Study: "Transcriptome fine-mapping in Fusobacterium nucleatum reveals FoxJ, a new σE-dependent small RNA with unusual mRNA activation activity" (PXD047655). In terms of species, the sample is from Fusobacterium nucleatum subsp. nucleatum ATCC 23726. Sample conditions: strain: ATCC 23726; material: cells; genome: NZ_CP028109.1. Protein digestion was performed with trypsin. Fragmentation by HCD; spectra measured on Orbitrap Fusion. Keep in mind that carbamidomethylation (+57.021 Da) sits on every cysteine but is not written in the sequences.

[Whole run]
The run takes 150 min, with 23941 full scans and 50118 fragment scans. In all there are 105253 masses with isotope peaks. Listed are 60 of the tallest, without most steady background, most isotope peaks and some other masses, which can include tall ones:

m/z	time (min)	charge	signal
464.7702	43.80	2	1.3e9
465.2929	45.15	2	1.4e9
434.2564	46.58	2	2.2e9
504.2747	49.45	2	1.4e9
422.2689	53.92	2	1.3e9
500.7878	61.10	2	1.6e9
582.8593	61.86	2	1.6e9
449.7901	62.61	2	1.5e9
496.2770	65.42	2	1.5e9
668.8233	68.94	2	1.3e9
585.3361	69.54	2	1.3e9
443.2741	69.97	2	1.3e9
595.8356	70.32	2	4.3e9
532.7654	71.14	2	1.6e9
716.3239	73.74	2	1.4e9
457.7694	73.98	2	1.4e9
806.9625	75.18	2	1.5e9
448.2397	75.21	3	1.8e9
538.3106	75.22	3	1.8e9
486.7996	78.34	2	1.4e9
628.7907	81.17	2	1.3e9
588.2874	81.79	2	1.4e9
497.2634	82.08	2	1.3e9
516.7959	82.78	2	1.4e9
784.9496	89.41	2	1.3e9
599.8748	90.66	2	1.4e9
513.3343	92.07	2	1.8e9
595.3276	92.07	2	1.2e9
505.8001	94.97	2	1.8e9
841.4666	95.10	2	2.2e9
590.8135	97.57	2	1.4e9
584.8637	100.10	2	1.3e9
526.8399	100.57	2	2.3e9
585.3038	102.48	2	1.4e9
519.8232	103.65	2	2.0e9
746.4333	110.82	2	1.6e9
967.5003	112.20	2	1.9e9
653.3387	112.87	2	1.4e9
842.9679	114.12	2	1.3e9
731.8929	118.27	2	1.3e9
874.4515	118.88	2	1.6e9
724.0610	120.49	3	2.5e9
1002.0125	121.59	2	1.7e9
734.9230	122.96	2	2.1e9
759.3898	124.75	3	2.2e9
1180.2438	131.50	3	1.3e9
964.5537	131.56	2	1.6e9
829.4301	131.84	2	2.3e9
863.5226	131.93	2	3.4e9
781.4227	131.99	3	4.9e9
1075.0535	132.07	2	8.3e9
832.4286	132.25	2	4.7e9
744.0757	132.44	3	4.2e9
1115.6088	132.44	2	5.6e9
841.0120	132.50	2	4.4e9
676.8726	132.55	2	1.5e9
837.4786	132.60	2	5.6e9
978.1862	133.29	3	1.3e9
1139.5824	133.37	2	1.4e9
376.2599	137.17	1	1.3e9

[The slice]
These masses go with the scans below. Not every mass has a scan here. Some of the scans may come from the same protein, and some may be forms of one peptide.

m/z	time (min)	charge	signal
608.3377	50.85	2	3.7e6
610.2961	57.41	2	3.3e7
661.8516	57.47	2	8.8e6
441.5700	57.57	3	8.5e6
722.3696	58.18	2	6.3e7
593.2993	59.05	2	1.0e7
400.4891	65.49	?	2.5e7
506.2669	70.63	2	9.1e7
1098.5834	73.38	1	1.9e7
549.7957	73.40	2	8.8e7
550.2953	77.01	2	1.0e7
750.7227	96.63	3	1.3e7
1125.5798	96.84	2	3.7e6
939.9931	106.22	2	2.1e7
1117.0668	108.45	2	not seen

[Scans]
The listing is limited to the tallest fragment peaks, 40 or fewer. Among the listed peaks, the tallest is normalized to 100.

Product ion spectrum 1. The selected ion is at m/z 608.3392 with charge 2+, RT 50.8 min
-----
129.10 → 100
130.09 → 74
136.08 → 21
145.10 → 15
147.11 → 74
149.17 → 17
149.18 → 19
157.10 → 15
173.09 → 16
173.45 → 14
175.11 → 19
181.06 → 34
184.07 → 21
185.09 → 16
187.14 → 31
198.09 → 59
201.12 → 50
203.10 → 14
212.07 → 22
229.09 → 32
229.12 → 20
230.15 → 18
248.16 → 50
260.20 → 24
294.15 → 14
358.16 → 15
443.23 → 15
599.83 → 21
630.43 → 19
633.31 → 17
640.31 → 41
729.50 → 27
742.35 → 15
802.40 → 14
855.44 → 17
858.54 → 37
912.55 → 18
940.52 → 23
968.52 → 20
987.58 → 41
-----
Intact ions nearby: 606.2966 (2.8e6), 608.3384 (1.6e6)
Labelled peaks: y1 (147.11), y2 (248.16), y5 (630.43), y6 (729.50), y7 (858.54), y8 (987.58), b2 (229.09), b6 (742.35), b7 (855.44), b8 (968.52), y1-H2O (129.10), y1-NH3 (130.09), y2-H2O (230.15), b2-NH3 (212.07), a8 (940.52), parent-NH3++ (599.83), int(EV-CO) (201.12), int(EV) (229.12), int(EEV) (358.16)
Best candidate: NNEEVRLITK
Match confidence: 99%
Source protein: Organic solvent tolerance protein OstA (HMPREF0397_0253, D5RAL8)

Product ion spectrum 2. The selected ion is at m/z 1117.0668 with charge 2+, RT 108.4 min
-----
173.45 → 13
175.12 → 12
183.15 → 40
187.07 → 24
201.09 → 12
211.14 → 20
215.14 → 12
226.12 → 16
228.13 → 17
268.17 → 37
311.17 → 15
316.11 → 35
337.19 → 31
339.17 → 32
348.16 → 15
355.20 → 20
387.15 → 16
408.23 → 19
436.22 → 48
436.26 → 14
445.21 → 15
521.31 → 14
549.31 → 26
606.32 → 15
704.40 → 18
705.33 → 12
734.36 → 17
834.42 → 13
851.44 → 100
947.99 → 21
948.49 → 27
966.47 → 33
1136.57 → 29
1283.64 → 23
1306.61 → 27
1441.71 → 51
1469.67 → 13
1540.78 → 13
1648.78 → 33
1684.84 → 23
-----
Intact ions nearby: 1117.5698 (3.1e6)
Labelled peaks: y7 (851.44), y8 (966.47), y10 (1136.57), y11 (1283.64), y13 (1441.71), y16 (1684.84), y18++ (947.99), b3 (339.17), b4 (436.22), b5 (549.31), b6 (606.32), b16 (1540.78), y7-NH3 (834.42), a3 (311.17), a4 (408.23), a5 (521.31), int(LP-CO) (183.15), int(LP) (211.14), int(NL) (228.13), int(PLG) (268.17), int(PLGS) (355.20), y18++ 13C (948.49)
Best candidate: [-17.0265]-QNLPLGSVGTFGIDGTFRQDK
Match confidence: 99%
Source protein: Organic solvent tolerance protein OstA (HMPREF0397_0253, D5RAL8)

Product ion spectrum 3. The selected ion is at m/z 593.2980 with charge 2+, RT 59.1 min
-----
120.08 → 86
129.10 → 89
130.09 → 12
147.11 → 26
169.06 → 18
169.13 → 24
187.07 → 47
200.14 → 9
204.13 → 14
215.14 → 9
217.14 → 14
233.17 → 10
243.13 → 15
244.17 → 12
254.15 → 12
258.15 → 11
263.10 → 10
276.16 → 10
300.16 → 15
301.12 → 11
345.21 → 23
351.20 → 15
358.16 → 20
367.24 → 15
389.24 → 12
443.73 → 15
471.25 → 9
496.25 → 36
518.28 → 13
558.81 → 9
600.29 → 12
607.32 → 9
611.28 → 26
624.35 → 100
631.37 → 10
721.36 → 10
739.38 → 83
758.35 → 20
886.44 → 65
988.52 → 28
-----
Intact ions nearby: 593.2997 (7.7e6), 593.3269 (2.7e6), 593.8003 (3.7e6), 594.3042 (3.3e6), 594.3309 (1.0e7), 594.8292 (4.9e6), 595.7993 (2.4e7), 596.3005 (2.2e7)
Labelled peaks: y1 (147.11), y5 (624.35), y6 (739.38), y7 (886.44), y7++ (443.73), b2 (187.07), b3 (300.16), y1-H2O (129.10), y1-NH3 (130.09), y5-NH3 (607.32), y6-H2O (721.36), b2-H2O (169.06), int(FD) (263.10), F immonium (120.08)
Best candidate: EGLFDGTYRK
Match confidence: 99%
Source protein: Organic solvent tolerance protein OstA (HMPREF0397_0253, D5RAL8)

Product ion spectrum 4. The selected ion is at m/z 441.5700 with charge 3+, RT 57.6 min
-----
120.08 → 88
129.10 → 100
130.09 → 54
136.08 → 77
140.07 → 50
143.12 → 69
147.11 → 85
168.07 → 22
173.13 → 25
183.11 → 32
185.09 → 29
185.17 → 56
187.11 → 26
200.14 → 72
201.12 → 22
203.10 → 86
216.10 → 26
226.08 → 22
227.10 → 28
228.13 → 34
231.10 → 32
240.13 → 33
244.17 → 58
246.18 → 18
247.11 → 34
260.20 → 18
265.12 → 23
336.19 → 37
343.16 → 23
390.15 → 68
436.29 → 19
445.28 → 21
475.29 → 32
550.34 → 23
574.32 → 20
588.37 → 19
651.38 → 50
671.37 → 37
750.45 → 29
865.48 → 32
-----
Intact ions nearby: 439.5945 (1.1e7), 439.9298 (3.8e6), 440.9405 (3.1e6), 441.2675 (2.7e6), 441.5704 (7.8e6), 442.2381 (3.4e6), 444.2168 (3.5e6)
Labelled peaks: y1 (147.11), y3 (436.29), y4 (550.34), y5 (651.38), y6 (750.45), y7 (865.48), b2 (231.10), y1-H2O (129.10), y1-NH3 (130.09), a2 (203.10), int(NLD) (343.16), F immonium (120.08)
Best candidate: TENLDVTNK[+14.0157]FK
Match confidence: 85%
Source protein: Organic solvent tolerance protein OstA (HMPREF0397_0253, D5RAL8)

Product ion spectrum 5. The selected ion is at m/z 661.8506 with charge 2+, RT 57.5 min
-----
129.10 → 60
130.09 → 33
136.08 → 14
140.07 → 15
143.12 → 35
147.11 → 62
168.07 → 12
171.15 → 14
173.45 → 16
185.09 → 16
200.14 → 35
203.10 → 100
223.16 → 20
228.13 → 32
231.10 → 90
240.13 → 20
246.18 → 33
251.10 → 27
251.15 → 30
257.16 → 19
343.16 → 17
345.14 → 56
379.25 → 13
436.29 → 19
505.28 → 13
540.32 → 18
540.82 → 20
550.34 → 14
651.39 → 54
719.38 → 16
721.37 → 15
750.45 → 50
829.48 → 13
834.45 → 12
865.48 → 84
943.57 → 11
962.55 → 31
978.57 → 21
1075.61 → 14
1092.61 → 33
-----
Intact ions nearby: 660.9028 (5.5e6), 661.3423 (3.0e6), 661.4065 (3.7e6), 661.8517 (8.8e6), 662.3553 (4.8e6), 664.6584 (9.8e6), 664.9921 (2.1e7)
The same neutral mass as scan 4, in a different charge state and at about the same time. Recurring here: scan 4's b2, y1, y3, y4, y5, y6 and y7.
Labelled peaks: y1 (147.11), y3 (436.29), y4 (550.34), y5 (651.39), y6 (750.45), y7 (865.48), y8 (978.57), y9 (1092.61), b2 (231.10), b3 (345.14), y1-H2O (129.10), y1-NH3 (130.09), a2 (203.10), int(NL-CO) (200.14), int(NL) (228.13), int(NK[+14.0157]) (257.16), int(NLD) (343.16), int(TNK[+14.0157]F) (505.28)
Best candidate: TENLDVTNK[+14.0157]FK
Match confidence: 90%
Source protein: Organic solvent tolerance protein OstA (HMPREF0397_0253, D5RAL8)

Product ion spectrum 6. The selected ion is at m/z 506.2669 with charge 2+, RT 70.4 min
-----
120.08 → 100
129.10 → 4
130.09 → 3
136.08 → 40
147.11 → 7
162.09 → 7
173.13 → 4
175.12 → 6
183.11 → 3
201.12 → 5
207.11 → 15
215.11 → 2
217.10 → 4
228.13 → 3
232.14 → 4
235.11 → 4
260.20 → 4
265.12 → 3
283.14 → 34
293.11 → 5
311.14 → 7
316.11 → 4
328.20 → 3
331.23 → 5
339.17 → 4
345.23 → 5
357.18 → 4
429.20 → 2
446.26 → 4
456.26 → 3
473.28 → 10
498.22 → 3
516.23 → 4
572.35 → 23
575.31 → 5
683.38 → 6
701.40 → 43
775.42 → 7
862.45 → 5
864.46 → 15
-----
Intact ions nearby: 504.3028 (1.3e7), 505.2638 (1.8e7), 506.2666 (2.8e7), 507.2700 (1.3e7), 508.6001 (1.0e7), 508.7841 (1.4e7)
Labelled peaks: y1 (175.12), y2 (232.14), y3 (345.23), y4 (473.28), y5 (572.35), y6 (701.40), y7 (864.46), b2 (311.14), y2-NH3 (215.11), y3-NH3 (328.20), y4-NH3 (456.26), y6-H2O (683.38), a2 (283.14), int(VQ) (228.13), int(YE-CO) (265.12), int(YE) (293.11), int(EVQ-H2O) (339.17), int(EVQ) (357.18), F immonium (120.08), Y immonium (136.08)
Best candidate: FYEVQLGR
Match confidence: 99%
Source protein: Organic solvent tolerance protein OstA (HMPREF0397_0253, D5RAL8)
Another precursor seems to contribute: FSSLEDAIK, 2+, precursor 505.26. Ions: y1 (147.11), b2 (235.11), y2 (260.20), y3 (331.23), y4 (446.26), y5 (575.31), y7 (775.42), y8 (862.45)

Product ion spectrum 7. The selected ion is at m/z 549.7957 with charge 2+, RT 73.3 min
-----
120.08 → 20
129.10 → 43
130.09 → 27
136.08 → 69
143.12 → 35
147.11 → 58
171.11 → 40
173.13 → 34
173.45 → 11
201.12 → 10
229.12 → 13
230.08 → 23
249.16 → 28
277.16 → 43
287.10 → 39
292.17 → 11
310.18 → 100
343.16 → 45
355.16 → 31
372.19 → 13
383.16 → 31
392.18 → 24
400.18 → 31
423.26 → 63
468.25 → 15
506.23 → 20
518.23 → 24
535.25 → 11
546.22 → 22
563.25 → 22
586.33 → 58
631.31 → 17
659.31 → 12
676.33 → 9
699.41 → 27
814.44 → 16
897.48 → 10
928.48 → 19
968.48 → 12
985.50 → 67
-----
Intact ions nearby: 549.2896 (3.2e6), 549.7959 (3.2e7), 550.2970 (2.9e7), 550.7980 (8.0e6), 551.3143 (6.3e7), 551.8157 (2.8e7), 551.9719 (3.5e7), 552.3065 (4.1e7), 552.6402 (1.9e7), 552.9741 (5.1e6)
Labelled peaks: y1 (147.11), y2 (310.18), y3 (423.26), y4 (586.33), y5 (699.41), y6 (814.44), y7 (928.48), y8 (985.50), b2 (171.11), b4 (400.18), b6 (676.33), y1-H2O (129.10), y1-NH3 (130.09), y2-H2O (292.17), y8-NH3 (968.48), b4-NH3 (383.16), b6-NH3 (659.31), a2 (143.12), a4 (372.19), int(DL-CO) (201.12), int(DL) (229.12), int(ND) (230.08), int(LY-CO) (249.16), int(LY) (277.16), int(GND) (287.10), int(NDL) (343.16), int(DLY) (392.18), int(NDLY) (506.23), Y immonium (136.08)
Best candidate: LGNDLYLYK
Match confidence: 99%
Source protein: Organic solvent tolerance protein OstA (HMPREF0397_0253, D5RAL8)

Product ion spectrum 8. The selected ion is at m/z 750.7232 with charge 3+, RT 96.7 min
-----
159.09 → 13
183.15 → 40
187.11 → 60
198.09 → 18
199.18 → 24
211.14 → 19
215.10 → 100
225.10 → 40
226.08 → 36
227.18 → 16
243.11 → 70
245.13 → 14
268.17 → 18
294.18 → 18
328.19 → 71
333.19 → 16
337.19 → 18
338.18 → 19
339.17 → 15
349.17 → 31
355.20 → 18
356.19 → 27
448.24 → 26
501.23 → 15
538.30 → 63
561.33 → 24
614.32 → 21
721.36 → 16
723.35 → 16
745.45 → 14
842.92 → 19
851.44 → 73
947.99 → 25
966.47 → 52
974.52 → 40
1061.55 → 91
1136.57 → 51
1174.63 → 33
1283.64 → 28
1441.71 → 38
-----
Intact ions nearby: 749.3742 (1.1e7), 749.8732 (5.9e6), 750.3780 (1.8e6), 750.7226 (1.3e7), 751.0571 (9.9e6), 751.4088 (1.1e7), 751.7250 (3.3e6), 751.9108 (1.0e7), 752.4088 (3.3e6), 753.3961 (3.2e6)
Against scan 2, the neutral mass is about 17.03 Da heavier. Recurring here: scan 2's y7, y8, y10, y11, y13 and y18++. Shifted by that mass: scan 2's b3 to 356.19.
Labelled peaks: y7 (851.44), y8 (966.47), y10 (1136.57), y11 (1283.64), y13 (1441.71), y13++ (721.36), y16++ (842.92), y18++ (947.99), y20++ (1061.55), b2 (243.11), b3 (356.19), b2-H2O (225.10), b2-NH3 (226.08), b3-H2O (338.18), b3-NH3 (339.17), int(LP-CO) (183.15), int(SV) (187.11), int(LP) (211.14), int(PLG) (268.17), int(PLGS) (355.20)
Best candidate: QNLPLGSVGTFGIDGTFRQDK
Match confidence: 90%
Source protein: Organic solvent tolerance protein OstA (HMPREF0397_0253, D5RAL8)
Another precursor seems to contribute: DVLLSGGDALLVSDK, 2+, precursor 751.41. Ions: b2 (215.10), b3 (328.19), y3 (349.17), y4 (448.24), y5 (561.33), y7 (745.45), y10 (974.52), y12 (1174.63)

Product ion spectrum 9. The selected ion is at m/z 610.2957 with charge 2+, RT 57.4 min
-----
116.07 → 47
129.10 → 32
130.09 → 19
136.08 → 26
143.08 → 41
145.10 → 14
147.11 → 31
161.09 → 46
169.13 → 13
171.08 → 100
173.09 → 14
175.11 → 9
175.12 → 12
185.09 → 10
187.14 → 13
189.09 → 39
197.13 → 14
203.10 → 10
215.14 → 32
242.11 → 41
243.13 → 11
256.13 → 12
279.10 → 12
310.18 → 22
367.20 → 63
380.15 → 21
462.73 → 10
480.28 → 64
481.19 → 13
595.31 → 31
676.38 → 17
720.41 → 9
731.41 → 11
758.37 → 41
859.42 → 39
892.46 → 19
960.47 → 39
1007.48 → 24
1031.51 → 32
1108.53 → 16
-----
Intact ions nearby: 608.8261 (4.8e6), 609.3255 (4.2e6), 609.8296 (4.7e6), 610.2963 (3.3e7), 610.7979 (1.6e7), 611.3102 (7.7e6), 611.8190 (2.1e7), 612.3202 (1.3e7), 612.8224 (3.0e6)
Labelled peaks: y1 (147.11), y2 (310.18), y3 (367.20), y4 (480.28), y5 (595.31), y6 (758.37), y7 (859.42), y8 (960.47), y9 (1031.51), b2 (189.09), y1-H2O (129.10), y1-NH3 (130.09), b2-H2O (171.08), b3-H2O (242.11), a2 (161.09), int(TA-CO) (145.10), int(TA) (173.09), int(TT-CO) (175.11), int(TT-H2O) (185.09), int(TT) (203.10), int(YD) (279.10), int(TYD) (380.15), int(TTYD) (481.19), Y immonium (136.08)
Best candidate: STATTYDIGYK
Match confidence: 99%
Source protein: Organic solvent tolerance protein OstA (HMPREF0397_0253, D5RAL8)

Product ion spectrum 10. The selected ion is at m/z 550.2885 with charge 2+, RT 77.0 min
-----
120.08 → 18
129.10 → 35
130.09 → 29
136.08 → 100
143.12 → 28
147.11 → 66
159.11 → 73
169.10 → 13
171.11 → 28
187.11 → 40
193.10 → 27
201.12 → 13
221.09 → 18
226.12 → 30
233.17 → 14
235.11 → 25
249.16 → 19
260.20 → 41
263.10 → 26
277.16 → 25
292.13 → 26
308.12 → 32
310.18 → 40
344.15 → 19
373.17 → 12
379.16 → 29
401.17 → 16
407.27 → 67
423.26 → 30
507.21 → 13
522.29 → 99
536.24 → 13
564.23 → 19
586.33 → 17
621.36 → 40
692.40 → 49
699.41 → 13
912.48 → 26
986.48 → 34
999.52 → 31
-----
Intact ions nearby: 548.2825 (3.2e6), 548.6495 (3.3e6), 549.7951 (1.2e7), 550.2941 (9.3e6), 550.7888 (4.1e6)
Against scan 7, this peptide measures about 0.99 Da heavier. Recurring here: scan 7's b2, y1, y2, y3, y4 and y5. Shifted by that mass: scan 7's b4 to 401.17, y8 to 986.48.
Labelled peaks: y1 (147.11), y2 (310.18), y3 (423.26), y4 (586.33), y5 (699.41), y8 (986.48), b2 (171.11), b4 (401.17), y1-H2O (129.10), y1-NH3 (130.09), a2 (143.12), a4 (373.17), int(N[+0.9840]DL) (344.15), int(N[+0.9840]DLY) (507.21), Y immonium (136.08)
Best candidate: LGN[+0.9840]DLYLYK
Match confidence: 98%
Source protein: Organic solvent tolerance protein OstA (HMPREF0397_0253, D5RAL8)

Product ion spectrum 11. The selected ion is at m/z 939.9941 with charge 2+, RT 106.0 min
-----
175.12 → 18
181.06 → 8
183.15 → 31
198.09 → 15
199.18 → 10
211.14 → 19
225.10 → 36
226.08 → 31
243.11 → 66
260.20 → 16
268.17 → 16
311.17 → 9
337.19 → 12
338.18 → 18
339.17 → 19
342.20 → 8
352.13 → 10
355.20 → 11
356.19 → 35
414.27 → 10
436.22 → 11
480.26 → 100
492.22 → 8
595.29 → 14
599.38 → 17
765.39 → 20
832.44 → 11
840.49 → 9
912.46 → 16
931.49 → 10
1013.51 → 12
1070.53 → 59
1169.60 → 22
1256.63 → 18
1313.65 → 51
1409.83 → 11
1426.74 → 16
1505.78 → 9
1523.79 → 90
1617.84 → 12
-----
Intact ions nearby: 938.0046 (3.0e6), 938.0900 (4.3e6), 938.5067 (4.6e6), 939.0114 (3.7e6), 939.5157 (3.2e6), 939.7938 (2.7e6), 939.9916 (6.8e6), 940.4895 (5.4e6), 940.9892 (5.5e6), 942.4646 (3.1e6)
Relative to scan 8, the neutral mass is about 371.17 Da lighter. Shared peaks include that scan's b2 and b3. Moved by the same mass: scan 8's y7 to 480.26 (y4 here), y8 to 595.29 (y5 here), y10 to 765.39 (y7 here), y11 to 912.46 (y8 here), y13 to 1070.53 (y10 here).
Labelled peaks: y1 (175.12), y4 (480.26), y5 (595.29), y7 (765.39), y8 (912.46), y9 (1013.51), y10 (1070.53), y11 (1169.60), y12 (1256.63), y13 (1313.65), y14 (1426.74), y15 (1523.79), b2 (243.11), b3 (356.19), y15-H2O (1505.78), b2-H2O (225.10), b2-NH3 (226.08), b3-H2O (338.18), b3-NH3 (339.17), b4-NH3 (436.22), int(LP-CO) (183.15), int(LP) (211.14), int(PLG) (268.17), int(PLGS) (355.20)
Best candidate: QNLPLGSVGTFGIDGTFR
Match confidence: 99%
Source protein: Organic solvent tolerance protein OstA (HMPREF0397_0253, D5RAL8)

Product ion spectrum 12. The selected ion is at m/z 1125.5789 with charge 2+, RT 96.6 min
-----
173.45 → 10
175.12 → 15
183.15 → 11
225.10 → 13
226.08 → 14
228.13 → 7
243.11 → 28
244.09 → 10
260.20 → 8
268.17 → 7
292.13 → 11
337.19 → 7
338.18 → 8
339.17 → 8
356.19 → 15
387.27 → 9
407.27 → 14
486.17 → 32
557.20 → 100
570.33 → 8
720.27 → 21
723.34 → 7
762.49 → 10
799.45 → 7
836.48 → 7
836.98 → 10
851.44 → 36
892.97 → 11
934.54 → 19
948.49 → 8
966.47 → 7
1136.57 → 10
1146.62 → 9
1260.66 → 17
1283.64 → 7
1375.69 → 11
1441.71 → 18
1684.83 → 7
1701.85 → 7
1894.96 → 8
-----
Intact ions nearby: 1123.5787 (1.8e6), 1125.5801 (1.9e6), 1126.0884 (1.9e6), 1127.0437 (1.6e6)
The same neutral mass as scan 8, in a different charge state and at about the same time. Recurring here: that scan's b2, b3, y7, y8, y10, y11 and y13.
Labelled peaks: y7 (851.44), y8 (966.47), y10 (1136.57), y11 (1283.64), y13 (1441.71), y16 (1684.83), y18 (1894.96), b2 (243.11), b3 (356.19), b2-H2O (225.10), b2-NH3 (226.08), b3-H2O (338.18), b3-NH3 (339.17), int(PLG) (268.17)
Best candidate: QNLPLGSVGTFGIDGTFRQDK
Match confidence: 90%
Source protein: Organic solvent tolerance protein OstA (HMPREF0397_0253, D5RAL8)

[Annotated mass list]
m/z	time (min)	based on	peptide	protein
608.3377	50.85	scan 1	NNEEVRLITK	Organic solvent tolerance protein OstA (D5RAL8)
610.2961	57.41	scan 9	STATTYDIGYK	Organic solvent tolerance protein OstA (D5RAL8)
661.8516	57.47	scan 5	TENLDVTNK[+14.0157]FK	Organic solvent tolerance protein OstA (D5RAL8)
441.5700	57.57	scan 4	TENLDVTNK[+14.0157]FK	Organic solvent tolerance protein OstA (D5RAL8)
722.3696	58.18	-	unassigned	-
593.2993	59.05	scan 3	EGLFDGTYRK	Organic solvent tolerance protein OstA (D5RAL8)
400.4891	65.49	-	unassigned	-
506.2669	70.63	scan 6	FYEVQLGR	Organic solvent tolerance protein OstA (D5RAL8)
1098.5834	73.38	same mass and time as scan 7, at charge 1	LGNDLYLYK	Organic solvent tolerance protein OstA (D5RAL8)
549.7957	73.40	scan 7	LGNDLYLYK	Organic solvent tolerance protein OstA (D5RAL8)
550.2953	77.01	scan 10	LGN[+0.9840]DLYLYK	Organic solvent tolerance protein OstA (D5RAL8)
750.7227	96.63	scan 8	QNLPLGSVGTFGIDGTFRQDK	Organic solvent tolerance protein OstA (D5RAL8)
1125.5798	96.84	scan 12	QNLPLGSVGTFGIDGTFRQDK	Organic solvent tolerance protein OstA (D5RAL8)
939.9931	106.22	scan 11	QNLPLGSVGTFGIDGTFR	Organic solvent tolerance protein OstA (D5RAL8)
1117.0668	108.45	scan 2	[-17.0265]-QNLPLGSVGTFGIDGTFRQDK	Organic solvent tolerance protein OstA (D5RAL8)

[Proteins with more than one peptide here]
- Scans 1, 2, 3, 4, 5, 6, 7, 8, 9, 10, 11 and 12: 8 peptides of Organic solvent tolerance protein OstA (HMPREF0397_0253, D5RAL8). These scans cover residues 612-621, 628-656, 671-690, 703-712 and 728-738 of its 1168 residues.